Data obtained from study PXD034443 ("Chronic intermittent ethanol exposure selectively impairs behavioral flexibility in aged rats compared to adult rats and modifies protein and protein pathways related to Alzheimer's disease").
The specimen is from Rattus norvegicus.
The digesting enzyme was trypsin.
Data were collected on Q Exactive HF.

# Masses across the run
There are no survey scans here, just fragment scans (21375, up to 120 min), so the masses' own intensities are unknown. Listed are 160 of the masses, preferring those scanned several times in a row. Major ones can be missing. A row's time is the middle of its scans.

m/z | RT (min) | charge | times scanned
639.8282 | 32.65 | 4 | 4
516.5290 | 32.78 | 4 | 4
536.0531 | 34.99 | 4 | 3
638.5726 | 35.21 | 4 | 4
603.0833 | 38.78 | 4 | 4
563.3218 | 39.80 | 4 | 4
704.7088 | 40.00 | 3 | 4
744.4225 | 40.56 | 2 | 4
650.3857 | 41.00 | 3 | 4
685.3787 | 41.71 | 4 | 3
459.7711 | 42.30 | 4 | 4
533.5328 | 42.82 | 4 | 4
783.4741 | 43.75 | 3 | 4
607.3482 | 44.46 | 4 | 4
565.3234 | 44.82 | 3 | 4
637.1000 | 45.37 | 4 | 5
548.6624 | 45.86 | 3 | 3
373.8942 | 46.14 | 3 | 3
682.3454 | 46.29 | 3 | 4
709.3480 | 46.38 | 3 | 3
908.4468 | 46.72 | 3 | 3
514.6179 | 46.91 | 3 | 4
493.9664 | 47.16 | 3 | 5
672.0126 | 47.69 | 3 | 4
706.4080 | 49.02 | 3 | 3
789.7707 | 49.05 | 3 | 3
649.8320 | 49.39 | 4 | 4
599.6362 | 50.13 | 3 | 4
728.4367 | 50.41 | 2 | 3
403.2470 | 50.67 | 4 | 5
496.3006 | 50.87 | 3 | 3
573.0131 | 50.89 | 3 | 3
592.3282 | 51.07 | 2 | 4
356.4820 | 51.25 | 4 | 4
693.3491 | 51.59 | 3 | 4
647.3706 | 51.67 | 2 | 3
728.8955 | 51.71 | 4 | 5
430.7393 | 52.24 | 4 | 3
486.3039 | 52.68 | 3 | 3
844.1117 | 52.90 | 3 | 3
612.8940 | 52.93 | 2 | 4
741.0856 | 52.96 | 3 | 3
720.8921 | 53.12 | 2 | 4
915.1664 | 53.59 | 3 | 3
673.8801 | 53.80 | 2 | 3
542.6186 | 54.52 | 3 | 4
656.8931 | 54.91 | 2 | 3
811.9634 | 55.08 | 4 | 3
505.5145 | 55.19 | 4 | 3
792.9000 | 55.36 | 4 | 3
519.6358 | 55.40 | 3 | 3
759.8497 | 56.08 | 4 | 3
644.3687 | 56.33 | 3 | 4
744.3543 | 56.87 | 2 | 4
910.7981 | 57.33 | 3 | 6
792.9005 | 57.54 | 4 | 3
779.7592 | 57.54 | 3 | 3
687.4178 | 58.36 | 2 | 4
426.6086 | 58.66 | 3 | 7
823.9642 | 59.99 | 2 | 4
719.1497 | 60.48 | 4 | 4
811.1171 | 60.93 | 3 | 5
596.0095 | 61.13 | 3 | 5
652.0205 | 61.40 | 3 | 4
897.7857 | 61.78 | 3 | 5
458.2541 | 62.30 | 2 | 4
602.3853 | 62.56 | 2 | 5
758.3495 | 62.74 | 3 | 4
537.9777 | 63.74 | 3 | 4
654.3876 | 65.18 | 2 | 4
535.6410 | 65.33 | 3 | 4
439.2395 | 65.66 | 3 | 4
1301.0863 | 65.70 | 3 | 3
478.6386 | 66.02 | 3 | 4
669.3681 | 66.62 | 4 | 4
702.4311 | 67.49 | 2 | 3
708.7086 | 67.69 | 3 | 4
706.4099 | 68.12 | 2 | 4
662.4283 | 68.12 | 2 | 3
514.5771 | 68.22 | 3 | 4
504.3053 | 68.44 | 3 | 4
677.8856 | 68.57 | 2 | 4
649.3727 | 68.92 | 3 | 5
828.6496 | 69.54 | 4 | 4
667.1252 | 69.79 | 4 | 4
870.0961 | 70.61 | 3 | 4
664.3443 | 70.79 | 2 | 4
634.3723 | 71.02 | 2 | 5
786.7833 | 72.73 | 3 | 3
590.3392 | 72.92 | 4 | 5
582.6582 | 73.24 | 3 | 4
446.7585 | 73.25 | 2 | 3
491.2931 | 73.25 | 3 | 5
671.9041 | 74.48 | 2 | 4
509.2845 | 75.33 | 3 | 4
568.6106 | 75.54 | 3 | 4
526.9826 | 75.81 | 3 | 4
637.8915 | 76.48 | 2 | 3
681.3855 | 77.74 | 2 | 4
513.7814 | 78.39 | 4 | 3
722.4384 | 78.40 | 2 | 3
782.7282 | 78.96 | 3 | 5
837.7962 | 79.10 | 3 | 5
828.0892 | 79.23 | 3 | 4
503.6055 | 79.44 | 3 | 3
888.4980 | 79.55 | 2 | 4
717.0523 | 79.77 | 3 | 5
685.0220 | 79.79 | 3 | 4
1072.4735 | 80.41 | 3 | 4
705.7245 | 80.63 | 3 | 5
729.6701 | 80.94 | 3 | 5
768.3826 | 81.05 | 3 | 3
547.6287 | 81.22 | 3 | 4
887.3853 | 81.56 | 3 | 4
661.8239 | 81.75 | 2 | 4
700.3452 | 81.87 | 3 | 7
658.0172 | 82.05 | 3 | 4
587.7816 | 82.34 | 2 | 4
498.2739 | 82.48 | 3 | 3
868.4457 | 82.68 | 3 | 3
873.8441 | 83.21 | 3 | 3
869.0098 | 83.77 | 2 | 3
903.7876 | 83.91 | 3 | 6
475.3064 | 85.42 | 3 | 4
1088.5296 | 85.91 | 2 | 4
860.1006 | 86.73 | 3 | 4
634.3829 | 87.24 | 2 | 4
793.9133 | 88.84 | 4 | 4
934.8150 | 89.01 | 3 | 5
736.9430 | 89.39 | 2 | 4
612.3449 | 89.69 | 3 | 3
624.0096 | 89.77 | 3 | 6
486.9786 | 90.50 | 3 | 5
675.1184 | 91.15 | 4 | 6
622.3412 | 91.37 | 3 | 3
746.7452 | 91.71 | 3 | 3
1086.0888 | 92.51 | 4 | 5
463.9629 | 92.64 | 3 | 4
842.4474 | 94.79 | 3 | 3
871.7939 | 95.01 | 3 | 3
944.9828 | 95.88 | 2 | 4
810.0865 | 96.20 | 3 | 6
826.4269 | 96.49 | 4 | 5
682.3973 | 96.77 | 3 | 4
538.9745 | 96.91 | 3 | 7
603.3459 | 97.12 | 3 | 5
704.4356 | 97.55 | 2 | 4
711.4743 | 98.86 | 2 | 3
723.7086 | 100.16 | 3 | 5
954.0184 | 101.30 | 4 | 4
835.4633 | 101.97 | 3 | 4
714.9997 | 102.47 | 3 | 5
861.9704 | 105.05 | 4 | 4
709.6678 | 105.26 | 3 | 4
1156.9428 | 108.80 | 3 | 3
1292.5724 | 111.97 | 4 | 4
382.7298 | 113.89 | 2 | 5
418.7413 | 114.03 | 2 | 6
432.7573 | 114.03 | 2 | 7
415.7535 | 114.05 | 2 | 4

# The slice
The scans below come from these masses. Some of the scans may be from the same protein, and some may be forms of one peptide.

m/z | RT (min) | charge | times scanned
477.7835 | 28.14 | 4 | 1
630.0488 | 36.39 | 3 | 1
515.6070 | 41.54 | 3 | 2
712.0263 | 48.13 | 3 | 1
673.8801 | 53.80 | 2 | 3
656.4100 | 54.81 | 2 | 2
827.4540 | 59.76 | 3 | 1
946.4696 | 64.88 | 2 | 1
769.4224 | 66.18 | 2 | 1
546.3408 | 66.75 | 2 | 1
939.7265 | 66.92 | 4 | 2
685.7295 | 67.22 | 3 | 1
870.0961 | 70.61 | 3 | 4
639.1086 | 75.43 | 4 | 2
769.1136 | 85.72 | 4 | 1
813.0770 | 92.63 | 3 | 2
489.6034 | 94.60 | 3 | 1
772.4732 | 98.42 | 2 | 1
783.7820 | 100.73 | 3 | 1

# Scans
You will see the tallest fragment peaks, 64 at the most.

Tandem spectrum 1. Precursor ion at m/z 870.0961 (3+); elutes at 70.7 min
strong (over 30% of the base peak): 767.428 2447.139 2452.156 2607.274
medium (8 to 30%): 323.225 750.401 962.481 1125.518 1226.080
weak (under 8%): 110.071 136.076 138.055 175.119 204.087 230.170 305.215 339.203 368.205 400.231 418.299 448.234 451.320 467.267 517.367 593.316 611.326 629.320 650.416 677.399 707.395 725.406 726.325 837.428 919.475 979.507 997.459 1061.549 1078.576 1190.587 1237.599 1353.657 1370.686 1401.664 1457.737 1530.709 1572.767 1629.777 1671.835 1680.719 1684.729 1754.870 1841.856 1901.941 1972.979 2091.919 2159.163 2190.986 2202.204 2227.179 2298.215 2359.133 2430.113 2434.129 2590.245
Fragment annotation:
y1 +R	175.119
y3 +PQ	400.231
y6 +PNR	767.428
y8 +PD	979.507
y9 +V	1078.576
y11 +YE	1370.686
y16	2091.919
y17 +V	2190.986
b1 +(+304.21)-L	418.299
b2 +V	517.367
b3 +C(+57.02)	677.399
b4 +C(+57.02)	837.428
b5 +C(+57.02)	997.459
b6 +Q	1125.518
b8 +LY	1401.664
b9 +E	1530.709
b10 +V	1629.777
b12 +PD	1841.856
y6-NH3	750.401
y8-NH3	962.481
y9-NH3	1061.549
y10-NH3	1190.587
y11-NH3	1353.657
internal-PNR	368.205
internal-PNRPQ	593.316
Y immonium	136.076
tag ion	305.215
Top candidate: (+304.21)-LVC(+57.02)C(+57.02)C(+57.02)QLYEVPDPNRPQR [99%]
Protein: IQ motif and Sec7 domain ArfGEF 2 (Iqsec2, A0A8I6GKX8)

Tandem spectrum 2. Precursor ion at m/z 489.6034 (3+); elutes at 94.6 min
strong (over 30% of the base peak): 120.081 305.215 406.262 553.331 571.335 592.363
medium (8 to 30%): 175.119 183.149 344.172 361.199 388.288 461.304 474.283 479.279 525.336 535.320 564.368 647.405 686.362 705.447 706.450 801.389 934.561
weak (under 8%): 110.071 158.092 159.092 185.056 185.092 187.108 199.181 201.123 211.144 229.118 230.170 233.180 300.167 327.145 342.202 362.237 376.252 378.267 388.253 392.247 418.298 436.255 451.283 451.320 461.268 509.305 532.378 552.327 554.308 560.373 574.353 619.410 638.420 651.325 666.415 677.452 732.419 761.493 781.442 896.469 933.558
Fragment annotation:
y1 +R	175.119
y2 +W	361.199
y3 +I	474.283
y4 +P	571.335
y5 +D	686.362
y6 +D	801.389
b1 +(+304.21)-T	406.262
b2 +F	553.331
b3 +L	666.415
b4 +D	781.442
b5 +D	896.469
y1-NH3	158.092
y2-NH3	344.172
y4-NH3	554.308
b2-H2O	535.320
a1	378.267
a2	525.336
a3	638.420
internal-PI-CO	183.149
internal-LD-CO	201.123
internal-PI	211.144
internal-LD	229.118
F immonium	120.081
W immonium	159.092
tag ion	305.215
Top candidate: (+304.21)-TFLDDPIWR [99%]
Protein: a variant or close relative of Cytoplasmic FMR1-interacting protein (Cyfip2, D3ZX82)

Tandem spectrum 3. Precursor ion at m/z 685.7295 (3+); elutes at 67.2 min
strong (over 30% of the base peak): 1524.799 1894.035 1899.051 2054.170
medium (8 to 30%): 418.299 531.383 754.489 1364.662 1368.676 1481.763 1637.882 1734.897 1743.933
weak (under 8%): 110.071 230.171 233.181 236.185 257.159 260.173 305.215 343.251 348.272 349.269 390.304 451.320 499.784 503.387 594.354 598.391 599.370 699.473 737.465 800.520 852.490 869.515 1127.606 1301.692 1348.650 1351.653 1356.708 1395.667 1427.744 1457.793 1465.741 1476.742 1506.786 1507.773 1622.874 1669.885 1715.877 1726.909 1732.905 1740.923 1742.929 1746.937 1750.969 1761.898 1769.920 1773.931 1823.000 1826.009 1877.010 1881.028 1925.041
Fragment annotation:
y1 +K(+304.21)	451.320
y2 +F	598.391
y3 +R	754.489
y4 +D	869.515
y5++ +E	499.784
y6 +E	1127.606
y8 +TQ	1356.708
y9 +A	1427.744
y10 +P	1524.799
y11 +I	1637.882
b1 +(+304.21)-I	418.299
b2 +I	531.383
b4 +PA	699.473
b5 +T	800.520
b9	1301.692
b10 +R	1457.793
y3-NH3	737.465
y4-NH3	852.490
y10-H2O	1506.786
y10-NH3	1507.773
a1	390.304
a2	503.387
tag ion	305.215
Top candidate: (+304.21)-IIPATQEEDRFK(+304.21) [99%]
Protein: MAGUK p55 subfamily member 3 (Mpp3, O88954)

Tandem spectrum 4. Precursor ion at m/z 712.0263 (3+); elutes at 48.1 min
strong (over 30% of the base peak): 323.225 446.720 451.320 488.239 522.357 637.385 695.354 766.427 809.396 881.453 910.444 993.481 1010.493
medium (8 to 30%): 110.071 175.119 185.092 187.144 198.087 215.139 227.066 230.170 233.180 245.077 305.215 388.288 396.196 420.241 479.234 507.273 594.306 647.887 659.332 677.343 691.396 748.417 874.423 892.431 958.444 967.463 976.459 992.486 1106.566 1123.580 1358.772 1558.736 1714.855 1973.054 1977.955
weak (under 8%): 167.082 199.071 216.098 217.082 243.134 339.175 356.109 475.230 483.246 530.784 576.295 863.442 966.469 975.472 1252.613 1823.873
Fragment annotation:
y1 +K(+304.21)	451.320
y2 +A	522.357
y3 +D	637.385
y4 +E	766.427
y5 +D	881.453
y6 +E	1010.493
y7 +I	1123.580
b2 +(+304.21)-SD	507.273
b3 +S	594.306
b4 +T	695.354
b5 +N	809.396
b6 +T	910.444
y4-H2O	748.417
y5-H2O	863.442
y6-H2O	992.486
b3-H2O	576.295
b4-H2O	677.343
b6-H2O	892.431
b7-H2O	993.481
b8-H2O	1106.566
internal-TI-CO	187.144
internal-TN-H2O	198.087
internal-TI	215.139
internal-TN	216.098
internal-ED-CO	217.082
internal-ED-H2O	227.066
internal-IE	243.134
internal-ED	245.077
tag ion	305.215
Top candidate: (+304.21)-SDSTNTTIEDEDAK(+304.21) [99%]
Protein: Calcium/calmodulin-dependent protein kinase type II subunit beta (Camk2b, P08413)

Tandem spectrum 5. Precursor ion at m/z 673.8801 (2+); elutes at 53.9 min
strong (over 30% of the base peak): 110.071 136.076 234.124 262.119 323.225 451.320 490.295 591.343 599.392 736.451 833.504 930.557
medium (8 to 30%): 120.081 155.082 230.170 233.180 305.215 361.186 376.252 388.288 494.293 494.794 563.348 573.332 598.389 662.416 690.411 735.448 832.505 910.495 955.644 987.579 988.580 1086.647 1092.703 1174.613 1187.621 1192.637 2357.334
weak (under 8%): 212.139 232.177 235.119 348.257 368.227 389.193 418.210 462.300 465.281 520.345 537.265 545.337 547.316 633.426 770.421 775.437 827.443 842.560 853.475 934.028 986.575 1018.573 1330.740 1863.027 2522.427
Fragment annotation:
y1 +K(+304.21)	451.320
y2 +F	598.389
y3 +H	735.448
y4 +P	832.505
y5++ +P	465.281
y6 +G	986.575
b2 +NF	262.119
b3 +V	361.186
b4 +G	418.210
a2	234.124
internal-GPPH	389.193
H immonium	110.071
F immonium	120.081
tag ion	305.215
Top candidate: NFVGPPHFK(+304.21) [99%]
Protein: Cytoplasmic FMR1-interacting protein (Cyfip2, D3ZX82)

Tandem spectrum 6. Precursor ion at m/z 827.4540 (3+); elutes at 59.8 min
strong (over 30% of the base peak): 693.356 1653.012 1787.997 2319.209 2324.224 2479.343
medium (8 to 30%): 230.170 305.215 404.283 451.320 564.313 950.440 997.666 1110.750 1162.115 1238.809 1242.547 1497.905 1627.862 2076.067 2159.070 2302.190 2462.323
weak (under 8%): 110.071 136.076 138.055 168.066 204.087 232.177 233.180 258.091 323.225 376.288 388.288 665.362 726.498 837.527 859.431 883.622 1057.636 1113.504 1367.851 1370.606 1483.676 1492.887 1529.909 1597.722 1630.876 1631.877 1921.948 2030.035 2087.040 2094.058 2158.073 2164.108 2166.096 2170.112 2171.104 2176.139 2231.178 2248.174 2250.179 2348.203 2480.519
Fragment annotation:
y1 +K(+304.21)	451.320
y2 +K(+304.21)	883.622
y3 +N	997.666
y4 +L	1110.750
y5 +Q	1238.809
y6 +E	1367.851
y9 +PC(+57.02)Y	1787.997
b1 +(+304.21)-V	404.283
b2 +C(+57.02)	564.313
b3 +E	693.356
b5 +PC(+57.02)	950.440
b6 +Y	1113.504
b7 +E	1242.547
b8 +Q	1370.606
b9 +L	1483.676
b10 +N	1597.722
b11 +K(+304.21)	2030.035
a1	376.288
a3	665.362
Y immonium	136.076
tag ion	305.215
Top candidate: (+304.21)-VC(+57.02)EPC(+57.02)YEQLNK(+304.21)K(+304.21) [99%]
Protein: Hepatocyte growth factor-regulated tyrosine kinase substrate (Hgs, Q9JJ50)

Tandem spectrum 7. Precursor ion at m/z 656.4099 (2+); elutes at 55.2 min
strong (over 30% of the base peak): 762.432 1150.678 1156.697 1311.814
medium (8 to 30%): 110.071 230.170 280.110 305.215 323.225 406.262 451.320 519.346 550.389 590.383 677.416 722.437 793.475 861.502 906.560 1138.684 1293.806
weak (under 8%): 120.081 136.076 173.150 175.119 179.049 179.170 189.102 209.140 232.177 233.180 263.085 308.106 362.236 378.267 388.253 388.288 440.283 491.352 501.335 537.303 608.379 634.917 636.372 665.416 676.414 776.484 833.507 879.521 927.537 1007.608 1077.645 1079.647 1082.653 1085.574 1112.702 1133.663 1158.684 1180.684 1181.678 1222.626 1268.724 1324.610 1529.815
Fragment annotation:
y1 +K(+304.21)	451.320
y2 +V	550.389
y3 +D	665.416
y4 +G	722.437
y5 +A	793.475
y6 +L	906.560
b1 +(+304.21)-T	406.262
b2 +L	519.346
b3 +A	590.383
b5 +GD	762.432
b6 +V	861.502
b2-H2O	501.335
a1	378.267
a2	491.352
a6	833.507
parent	1311.814
tag ion	305.215
Top candidate: (+304.21)-TLAGDVK(+304.21) [99%]
Protein: AKT-interacting protein (Aktip, Q5FVH4)

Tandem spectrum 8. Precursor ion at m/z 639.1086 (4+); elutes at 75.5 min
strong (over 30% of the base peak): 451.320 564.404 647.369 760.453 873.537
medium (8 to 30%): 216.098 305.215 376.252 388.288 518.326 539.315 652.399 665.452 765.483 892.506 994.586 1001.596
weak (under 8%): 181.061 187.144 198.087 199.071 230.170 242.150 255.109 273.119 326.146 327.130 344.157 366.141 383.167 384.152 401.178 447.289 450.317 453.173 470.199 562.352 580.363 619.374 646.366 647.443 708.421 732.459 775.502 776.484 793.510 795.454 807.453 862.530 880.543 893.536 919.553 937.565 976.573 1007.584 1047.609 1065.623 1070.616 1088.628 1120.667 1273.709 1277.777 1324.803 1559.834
Fragment annotation:
y1 +K(+304.21)	451.320
y2 +L	564.404
y3 +T	665.452
y4 +Q	793.510
y5 +S	880.543
y6 +G	937.565
y7 +G	994.586
y8 +A	1065.623
b1 +(+304.21)-A	376.252
b2 +A	447.289
b3 +A	518.326
b4 +E	647.369
b5 +L	760.453
b6 +L	873.537
b7 +Q	1001.596
b8 +S	1088.628
b10 +QG	1273.709
b13 +SQA	1559.834
y3-H2O	647.443
y4-H2O	775.502
y4-NH3	776.484
y5-H2O	862.530
y6-H2O	919.553
y7-H2O	976.573
y8-H2O	1047.609
b8-H2O	1070.616
a4	619.374
a5	732.459
internal-QS-H2O	198.087
internal-QS	216.098
internal-LQ	242.150
internal-SQG-H2O	255.109
internal-SQG	273.119
internal-QSQ-H2O	326.146
internal-QSQ	344.157
internal-QSQG	401.178
tag ion	305.215
Top candidate: (+304.21)-AAAELLQSQGSQAGGSQTLK(+304.21) [99%]
Protein: Septin (Septin6, A0A8I6AA08)

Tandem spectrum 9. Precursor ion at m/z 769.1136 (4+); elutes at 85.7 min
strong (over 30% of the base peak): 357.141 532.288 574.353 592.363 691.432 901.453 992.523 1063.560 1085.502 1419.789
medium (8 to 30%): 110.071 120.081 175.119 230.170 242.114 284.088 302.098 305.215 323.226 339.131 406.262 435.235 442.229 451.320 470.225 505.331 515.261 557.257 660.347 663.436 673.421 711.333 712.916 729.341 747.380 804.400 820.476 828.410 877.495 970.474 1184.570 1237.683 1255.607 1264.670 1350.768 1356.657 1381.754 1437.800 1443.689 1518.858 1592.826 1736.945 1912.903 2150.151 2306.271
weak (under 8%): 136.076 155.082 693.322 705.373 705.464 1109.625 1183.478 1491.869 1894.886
Fragment annotation:
y1 +R	175.119
y3 +PY	435.235
y4 +P	532.288
y5 +Q	660.347
y6 +S	747.380
y7 +G	804.400
y8 +P	901.453
y10 +DS(+79.97)	1183.478
b1 +(+304.21)-T	406.262
b2 +V	505.331
b3 +S	592.363
b4 +V	691.432
b5 +E	820.476
b6 +G	877.495
b7 +D	992.523
b8 +A	1063.560
y4-NH3	515.261
y8-H2O++	442.229
y9-H3PO4	970.474
y10-H3PO4	1085.502
y11-H3PO4	1184.570
y12-H3PO4	1255.607
y13-H3PO4	1356.657
y14-H3PO4	1443.689
y19-H3PO4	1912.903
b3-H2O	574.353
b4-H2O	673.421
a4	663.436
internal-PG	155.082
internal-PGS	242.114
internal-EGD-H2O	284.088
internal-EGD	302.098
internal-PGSD	357.141
internal-PGSDL	470.225
internal-PGSDLS	557.257
Y immonium	136.076
tag ion	305.215
Top candidate: (+304.21)-TVSVEGDAPGSDLSTAVDS(+79.97)PGSQPPYR [99%]
Protein: IQ motif and Sec7 domain ArfGEF 2 (Iqsec2, A0A8I6GKX8)

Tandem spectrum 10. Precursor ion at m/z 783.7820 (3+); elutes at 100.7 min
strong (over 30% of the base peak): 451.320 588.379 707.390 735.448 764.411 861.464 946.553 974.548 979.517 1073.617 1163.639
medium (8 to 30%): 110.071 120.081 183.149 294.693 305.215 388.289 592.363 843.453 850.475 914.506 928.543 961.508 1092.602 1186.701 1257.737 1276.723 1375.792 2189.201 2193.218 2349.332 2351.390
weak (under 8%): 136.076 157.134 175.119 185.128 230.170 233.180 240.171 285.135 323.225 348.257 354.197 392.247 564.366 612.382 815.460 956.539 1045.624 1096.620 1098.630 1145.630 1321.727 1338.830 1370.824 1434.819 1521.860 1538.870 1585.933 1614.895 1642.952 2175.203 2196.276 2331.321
Fragment annotation:
y1 +K(+304.21)	451.320
y2 +H	588.379
y2++	294.693
y3 +F	735.448
y4 +D	850.475
y5 +E	979.517
y6 +I	1092.602
y7 +A	1163.639
y8 +L	1276.723
y9 +V	1375.792
y11 +PI	1585.933
y12 +G	1642.952
b1 +(+304.21)-S	392.247
b3 +SL	592.363
b4 +D	707.390
b5 +G	764.411
b6 +P	861.464
b7 +I	974.548
b8 +V	1073.617
b9 +L	1186.701
b10 +A	1257.737
b11 +I	1370.824
b13 +ED	1614.895
y5-H2O	961.508
y7-H2O	1145.630
b6-H2O	843.453
b7-H2O	956.539
a3	564.366
a7	946.553
a8	1045.624
parent	2349.332
internal-LA-CO	157.134
internal-LA	185.128
internal-FH	285.135
H immonium	110.071
F immonium	120.081
tag ion	305.215
Top candidate: (+304.21)-SSLDGPIVLAIEDFHK(+304.21) [99%]
Protein: Cytoplasmic FMR1-interacting protein (Cyfip2, D3ZX82)

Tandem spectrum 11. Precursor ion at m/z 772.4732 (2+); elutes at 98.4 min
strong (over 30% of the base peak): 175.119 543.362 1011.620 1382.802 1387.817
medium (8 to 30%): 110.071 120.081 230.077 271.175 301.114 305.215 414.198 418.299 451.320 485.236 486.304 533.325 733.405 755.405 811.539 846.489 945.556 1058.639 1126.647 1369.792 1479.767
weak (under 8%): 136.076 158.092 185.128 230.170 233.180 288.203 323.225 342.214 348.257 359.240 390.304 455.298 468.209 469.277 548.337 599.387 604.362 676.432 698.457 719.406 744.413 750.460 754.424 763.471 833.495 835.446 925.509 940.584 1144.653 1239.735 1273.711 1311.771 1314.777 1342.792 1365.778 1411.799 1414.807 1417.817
Fragment annotation:
y1 +R	175.119
y2 +I	288.203
y4 +PT	486.304
y5 +L	599.387
y6 +V	698.457
y7 +L	811.539
y8 +E	940.584
y9 +A	1011.620
y10 +D	1126.647
b1 +(+304.21)-I	418.299
b2 +D	533.325
b3 +A	604.362
b4 +E	733.405
b5 +L	846.489
b6 +V	945.556
b7 +L	1058.639
y1-NH3	158.092
y2-NH3	271.175
y4-NH3	469.277
a1	390.304
parent-H2O++	763.471
tag ion	305.215
Top candidate: (+304.21)-IDAELVLPTIR [99%]
Protein: DNA topoisomerase (Top3b, D4A9Z2)

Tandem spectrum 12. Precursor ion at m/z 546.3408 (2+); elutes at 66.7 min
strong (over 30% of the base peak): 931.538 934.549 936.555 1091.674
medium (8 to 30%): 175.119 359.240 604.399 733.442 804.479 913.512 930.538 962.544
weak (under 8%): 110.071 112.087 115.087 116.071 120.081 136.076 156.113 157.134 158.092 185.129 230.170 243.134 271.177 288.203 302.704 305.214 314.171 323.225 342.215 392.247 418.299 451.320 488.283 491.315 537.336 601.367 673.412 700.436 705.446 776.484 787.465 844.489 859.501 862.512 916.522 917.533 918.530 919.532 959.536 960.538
Fragment annotation:
y1 +R	175.119
y2 +L	288.203
y3 +A	359.240
y4 +E	488.283
y5 +L	601.367
y6 +V	700.436
b1 +(+304.21)-S	392.247
b2 +V	491.315
b3 +L	604.399
b4 +E	733.442
b5 +A	804.479
y1-NH3	158.092
y2-NH3	271.177
y3-NH3	342.215
a4	705.446
a5	776.484
parent-H2O++	537.336
parent	1091.674
internal-LEA	314.171
R-NH3 immonium	112.087
tag ion	305.214
Top candidate: (+304.21)-SVLEALR [60%]; or (+304.21)-SVLEAIR [40%]
Mass alone cannot separate the I and L versions.
Protein: ATPase family AAA domain-containing protein 3A (Atad3a, Q3KRE0)

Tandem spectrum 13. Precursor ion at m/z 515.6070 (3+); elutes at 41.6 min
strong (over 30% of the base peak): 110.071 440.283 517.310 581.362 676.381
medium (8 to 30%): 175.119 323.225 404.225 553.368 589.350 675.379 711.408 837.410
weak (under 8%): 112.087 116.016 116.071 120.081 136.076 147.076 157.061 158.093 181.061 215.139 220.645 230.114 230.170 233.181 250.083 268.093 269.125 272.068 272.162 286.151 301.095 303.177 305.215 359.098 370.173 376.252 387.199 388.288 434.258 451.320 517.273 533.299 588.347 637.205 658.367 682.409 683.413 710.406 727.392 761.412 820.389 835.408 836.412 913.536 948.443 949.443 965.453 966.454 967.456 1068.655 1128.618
Fragment annotation:
y1 +R	175.119
y2 +Q	303.177
y3 +T	404.225
y4 +L	517.310
y5 +A	588.347
y6 +S	675.379
y7 +C(+57.02)	835.408
b2 +(+304.21)-YL	581.362
b3 +E	710.406
y1-NH3	158.093
y2-NH3	286.151
y3-NH3	387.199
a1	440.283
a2	553.368
a3	682.409
internal-LT	215.139
internal-TQ	230.114
internal-SAL	272.162
R-NH3 immonium	112.087
Y immonium	136.076
tag ion	305.215
Top candidate: (+304.21)-YLEC(+57.02)SALTQR [99%]
Protein: Ras-related C3 botulinum toxin substrate 1 (Rac1, Q6RUV5)

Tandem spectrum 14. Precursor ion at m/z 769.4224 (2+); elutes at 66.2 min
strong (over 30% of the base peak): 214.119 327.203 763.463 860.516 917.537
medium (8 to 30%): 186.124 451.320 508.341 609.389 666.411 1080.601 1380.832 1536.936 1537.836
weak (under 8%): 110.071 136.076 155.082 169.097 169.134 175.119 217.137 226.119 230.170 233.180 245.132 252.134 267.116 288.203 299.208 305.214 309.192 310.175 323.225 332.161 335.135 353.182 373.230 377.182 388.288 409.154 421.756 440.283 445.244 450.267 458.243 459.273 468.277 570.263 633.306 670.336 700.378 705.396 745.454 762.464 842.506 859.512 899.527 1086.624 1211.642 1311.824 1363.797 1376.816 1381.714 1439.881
Fragment annotation:
y1 +K(+304.21)	451.320
y2 +G	508.341
y3 +T	609.389
y4 +G	666.411
y5 +P	763.463
y6 +P	860.516
y7 +G	917.537
y7++	459.273
y8 +Y	1080.601
y9 +M	1211.642
b2 +NV	214.119
b3 +L	327.203
b4 +M	458.243
y5-H2O	745.454
y6-H2O	842.506
y6-H2O++	421.756
y7-H2O	899.527
y7-H2O++	450.267
b3-H2O	309.192
b3-NH3	310.175
a2	186.124
a3	299.208
parent	1537.836
internal-GP	155.082
internal-LM-CO	217.137
internal-LM	245.132
internal-GPP	252.134
internal-PPGT	353.182
Y immonium	136.076
tag ion	305.214
Top candidate: NVLMYGPPGTGK(+304.21) [99%]
Protein: ATPase family AAA domain-containing protein 3A (Atad3a, Q3KRE0)

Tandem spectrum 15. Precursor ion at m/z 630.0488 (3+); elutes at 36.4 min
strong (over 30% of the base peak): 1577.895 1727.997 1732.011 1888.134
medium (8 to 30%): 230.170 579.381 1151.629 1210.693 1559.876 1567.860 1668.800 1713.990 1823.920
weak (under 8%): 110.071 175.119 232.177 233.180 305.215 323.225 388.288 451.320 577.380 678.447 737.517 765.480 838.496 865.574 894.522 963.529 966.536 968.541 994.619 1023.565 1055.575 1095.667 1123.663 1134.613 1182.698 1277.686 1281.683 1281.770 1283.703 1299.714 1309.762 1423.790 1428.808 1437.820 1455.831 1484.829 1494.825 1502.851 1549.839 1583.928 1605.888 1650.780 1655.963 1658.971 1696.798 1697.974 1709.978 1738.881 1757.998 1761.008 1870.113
Fragment annotation:
y1 +K(+304.21)	451.320
y2 +Q	579.381
y3 +V	678.447
y4 +S	765.480
y5 +E	894.522
y6 +E	1023.565
y7 +Q	1151.629
b1 +(+304.21)-K(+304.21)	737.517
b2 +Q	865.574
b3 +E	994.619
b4 +E	1123.663
b5 +S	1210.693
b6 +V	1309.762
b7 +Q	1437.820
a4	1095.667
a5	1182.698
a6	1281.770
parent	1888.134
tag ion	305.215
Top candidate: (+304.21)-K(+304.21)QEESVQK(+304.21) [99%]
Protein: ATPase family AAA domain-containing protein 3A (Atad3a, Q3KRE0)

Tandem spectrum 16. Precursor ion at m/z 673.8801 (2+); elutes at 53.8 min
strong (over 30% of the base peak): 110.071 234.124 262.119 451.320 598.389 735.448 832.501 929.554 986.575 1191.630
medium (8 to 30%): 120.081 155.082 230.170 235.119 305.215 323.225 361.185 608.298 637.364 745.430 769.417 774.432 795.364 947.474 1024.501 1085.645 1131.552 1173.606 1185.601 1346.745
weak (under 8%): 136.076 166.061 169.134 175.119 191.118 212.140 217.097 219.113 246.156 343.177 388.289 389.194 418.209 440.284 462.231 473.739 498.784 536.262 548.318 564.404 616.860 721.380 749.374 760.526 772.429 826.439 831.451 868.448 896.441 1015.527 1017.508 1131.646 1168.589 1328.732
The same precursor as scan 5 and at about the same time. Shared peaks include that scan's b2, b3, b4, y1, y2, y3, y4 and y6.
Fragment annotation:
y1 +K(+304.21)	451.320
y2 +F	598.389
y3 +H	735.448
y4 +P	832.501
y5 +P	929.554
y6 +G	986.575
y7 +V	1085.645
y8++ +F	616.860
b2 +NF	262.119
b3 +V	361.185
b4 +G	418.209
b7 +PPH	749.374
b8 +F	896.441
b3-H2O	343.177
a2	234.124
a7	721.380
a8	868.448
internal-GP	155.082
internal-PH	235.119
internal-GPPH	389.194
H immonium	110.071
F immonium	120.081
tag ion	305.215
Top candidate: NFVGPPHFK(+304.21) [99%]
Protein: Cytoplasmic FMR1-interacting protein (Cyfip2, D3ZX82)

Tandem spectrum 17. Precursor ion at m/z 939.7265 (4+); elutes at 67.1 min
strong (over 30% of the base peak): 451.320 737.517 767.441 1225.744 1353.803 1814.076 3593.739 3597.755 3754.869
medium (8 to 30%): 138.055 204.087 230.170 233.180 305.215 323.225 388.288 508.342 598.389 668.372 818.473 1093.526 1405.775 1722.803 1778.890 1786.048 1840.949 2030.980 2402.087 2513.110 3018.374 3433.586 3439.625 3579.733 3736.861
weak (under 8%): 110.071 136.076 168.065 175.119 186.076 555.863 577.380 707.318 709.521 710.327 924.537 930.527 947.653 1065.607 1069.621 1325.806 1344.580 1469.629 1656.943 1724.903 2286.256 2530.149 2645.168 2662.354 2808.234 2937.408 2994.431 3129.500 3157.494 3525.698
Fragment annotation:
y1 +K(+304.21)	451.320
y2 +F	598.389
y4 +GY	818.473
y6 +C(+57.02)D	1093.526
y9 +TC(+57.02)D	1469.629
y11 +K(+304.21)E	2030.980
b1 +(+304.21)-K(+304.21)	737.517
b3 +PL	947.653
b4++ +Y	555.863
b5 +D	1225.744
b6 +Q	1353.803
a1	709.521
a6	1325.806
Y immonium	136.076
tag ion	305.215
Top candidate: (+304.21)-K(+304.21)PLYDQPC(+57.02)DK(+304.21)ETC(+57.02)DC(+57.02)DGYFK(+304.21) [99%]
Protein: MAGUK p55 subfamily member 3 (Mpp3, O88954)

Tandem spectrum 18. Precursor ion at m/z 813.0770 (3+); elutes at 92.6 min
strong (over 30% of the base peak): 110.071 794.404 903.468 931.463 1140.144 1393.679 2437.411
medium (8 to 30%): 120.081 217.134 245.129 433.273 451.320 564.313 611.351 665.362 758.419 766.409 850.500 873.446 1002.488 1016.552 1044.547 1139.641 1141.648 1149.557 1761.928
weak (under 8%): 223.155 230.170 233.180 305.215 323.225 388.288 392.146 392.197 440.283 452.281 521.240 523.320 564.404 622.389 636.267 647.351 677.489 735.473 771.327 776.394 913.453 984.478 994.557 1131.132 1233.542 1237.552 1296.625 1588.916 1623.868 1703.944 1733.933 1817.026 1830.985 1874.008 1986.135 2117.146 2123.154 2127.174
Fragment annotation:
y1 +K(+304.21)	451.320
y2 +C(+57.02)	611.351
y3 +F	758.419
y4 +D	873.446
y5 +E	1002.488
y6 +F	1149.557
y7 +F	1296.625
y8 +P	1393.679
b1 +(+304.21)-Q	433.273
b2 +M	564.313
b3 +T	665.362
b4 +E	794.404
b5 +H	931.463
b6 +I	1044.547
y5-H2O	984.478
b3-H2O	647.351
b4-H2O	776.394
b5-H2O	913.453
a4	766.409
a5	903.468
a6	1016.552
internal-PF-CO	217.134
internal-PF	245.129
internal-FED	392.146
internal-PFF	392.197
internal-PFFE	521.240
internal-PFFED	636.267
H immonium	110.071
F immonium	120.081
tag ion	305.215
Top candidate: (+304.21)-QMTEHIPFFEDFC(+57.02)K(+304.21) [99%]
Protein: Serine incorporator 5 (Serinc5, Q63175)

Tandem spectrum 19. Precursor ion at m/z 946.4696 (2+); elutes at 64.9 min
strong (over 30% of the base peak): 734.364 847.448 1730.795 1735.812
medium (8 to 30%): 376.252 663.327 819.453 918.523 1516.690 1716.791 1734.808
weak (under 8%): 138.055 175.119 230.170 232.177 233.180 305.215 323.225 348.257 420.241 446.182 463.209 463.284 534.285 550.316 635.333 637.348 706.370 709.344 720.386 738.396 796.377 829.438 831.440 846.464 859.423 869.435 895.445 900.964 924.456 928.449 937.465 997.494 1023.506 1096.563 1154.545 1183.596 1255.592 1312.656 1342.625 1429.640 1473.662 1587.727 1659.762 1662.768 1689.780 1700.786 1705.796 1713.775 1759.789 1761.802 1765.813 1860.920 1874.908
Fragment annotation:
y1 +R	175.119
y3 +C(+57.02)Q	463.209
y5 +FV	709.344
y6 +S	796.377
y7 +V	895.445
y8 +Q	1023.506
y9 +M	1154.545
y10 +T	1255.592
y11 +S	1342.625
y13 +SS	1516.690
b1 +(+304.21)-A	376.252
b2 +S	463.284
b3 +S	550.316
b4 +S	637.348
b5 +T	738.396
b6 +M	869.435
b7 +Q	997.494
b8 +V	1096.563
b9 +S	1183.596
y3-NH3	446.182
b5-H2O	720.386
b10-H2O	1312.656
b13-NH3	1700.786
a1	348.257
parent-H2O++	937.465
tag ion	305.215
Top candidate: (+304.21)-ASSSTMQVSFVC(+57.02)QR [99%]
Protein: Beclin-1 (Becn1, Q91XJ1)

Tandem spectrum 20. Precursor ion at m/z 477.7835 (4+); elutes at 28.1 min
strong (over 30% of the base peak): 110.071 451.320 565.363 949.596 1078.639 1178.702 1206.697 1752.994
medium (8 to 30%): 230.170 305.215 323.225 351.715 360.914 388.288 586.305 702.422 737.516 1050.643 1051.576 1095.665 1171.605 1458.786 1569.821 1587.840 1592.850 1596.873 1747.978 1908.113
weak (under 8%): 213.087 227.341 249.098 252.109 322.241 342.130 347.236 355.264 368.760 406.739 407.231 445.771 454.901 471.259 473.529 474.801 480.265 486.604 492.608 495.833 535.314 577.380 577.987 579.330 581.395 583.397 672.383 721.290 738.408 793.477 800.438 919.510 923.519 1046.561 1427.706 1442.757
Fragment annotation:
y1 +K(+304.21)	451.320
y2 +N	565.363
y3 +H	702.422
y3++	351.715
y5++ +EQ	480.265
y7 +PD	1171.605
y7++	586.305
b1 +(+304.21)-K(+304.21)	737.516
b3 +PD	949.596
b4 +E	1078.639
b5 +Q	1206.697
b6++ +H	672.383
b7+++ +N	486.604
y4-NH3++	407.231
y5-H2O++	471.259
a4	1050.643
a5	1178.702
parent-NH3++++	473.529
parent	1908.113
internal-PD	213.087
internal-HN	252.109
internal-PDE	342.130
internal-PDEQHN	721.290
H immonium	110.071
tag ion	305.215
Top candidate: (+304.21)-K(+304.21)PDEQHNK(+304.21) [99%]
Protein: AKT-interacting protein (Aktip, Q5FVH4)

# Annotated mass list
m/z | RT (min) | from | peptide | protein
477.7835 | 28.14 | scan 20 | (+304.21)-K(+304.21)PDEQHNK(+304.21) | Aktip
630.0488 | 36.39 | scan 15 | (+304.21)-K(+304.21)QEESVQK(+304.21) | Atad3a
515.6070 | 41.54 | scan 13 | (+304.21)-YLEC(+57.02)SALTQR | Rac1
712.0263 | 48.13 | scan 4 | (+304.21)-SDSTNTTIEDEDAK(+304.21) | Camk2b
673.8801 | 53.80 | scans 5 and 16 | NFVGPPHFK(+304.21) | Cyfip2
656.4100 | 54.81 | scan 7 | (+304.21)-TLAGDVK(+304.21) | Aktip
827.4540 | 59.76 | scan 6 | (+304.21)-VC(+57.02)EPC(+57.02)YEQLNK(+304.21)K(+304.21) | Hgs
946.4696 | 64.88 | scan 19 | (+304.21)-ASSSTMQVSFVC(+57.02)QR | Becn1
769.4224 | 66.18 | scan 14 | NVLMYGPPGTGK(+304.21) | Atad3a
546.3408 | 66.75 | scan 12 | (+304.21)-SVLEALR (I or L uncertain) | Atad3a
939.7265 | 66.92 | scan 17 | (+304.21)-K(+304.21)PLYDQPC(+57.02)DK(+304.21)ETC(+57.02)DC(+57.02)DGYFK(+304.21) | Mpp3
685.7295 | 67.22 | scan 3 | (+304.21)-IIPATQEEDRFK(+304.21) | Mpp3
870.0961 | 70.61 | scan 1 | (+304.21)-LVC(+57.02)C(+57.02)C(+57.02)QLYEVPDPNRPQR | Iqsec2
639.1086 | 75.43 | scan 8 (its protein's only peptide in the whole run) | (+304.21)-AAAELLQSQGSQAGGSQTLK(+304.21) | Septin6 (rests on one peptide)
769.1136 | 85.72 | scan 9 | (+304.21)-TVSVEGDAPGSDLSTAVDS(+79.97)PGSQPPYR | Iqsec2
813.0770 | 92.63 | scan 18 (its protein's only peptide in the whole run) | (+304.21)-QMTEHIPFFEDFC(+57.02)K(+304.21) | Serinc5 (rests on one peptide)
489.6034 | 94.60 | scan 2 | (+304.21)-TFLDDPIWR | a variant or close relative of Cyfip2
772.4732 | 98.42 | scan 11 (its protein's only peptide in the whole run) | (+304.21)-IDAELVLPTIR | Top3b (rests on one peptide)
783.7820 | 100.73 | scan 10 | (+304.21)-SSLDGPIVLAIEDFHK(+304.21) | Cyfip2

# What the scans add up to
- Scans 1 and 9: 2 peptides of IQ motif and Sec7 domain ArfGEF 2 (Iqsec2, A0A8I6GKX8). These scans cover residues 244-270 and 972-989 of its 1488 residues.
- Scans 2, 5, 10 and 16: 3 peptides of Cytoplasmic FMR1-interacting protein (Cyfip2, D3ZX82) or of its close relatives.
- Scans 3 and 17: 2 peptides of MAGUK p55 subfamily member 3 (Mpp3, O88954). These scans cover residues 214-225 and 313-332 of its 585 residues.
- Scans 7 and 20: 2 peptides of AKT-interacting protein (Aktip, Q5FVH4). These scans cover residues 22-28 and 258-265 of its 292 residues.
- Scans 12, 14 and 15: 3 peptides of ATPase family AAA domain-containing protein 3A (Atad3a, Q3KRE0). These scans cover residues 157-164, 291-297 and 346-357 of its 591 residues.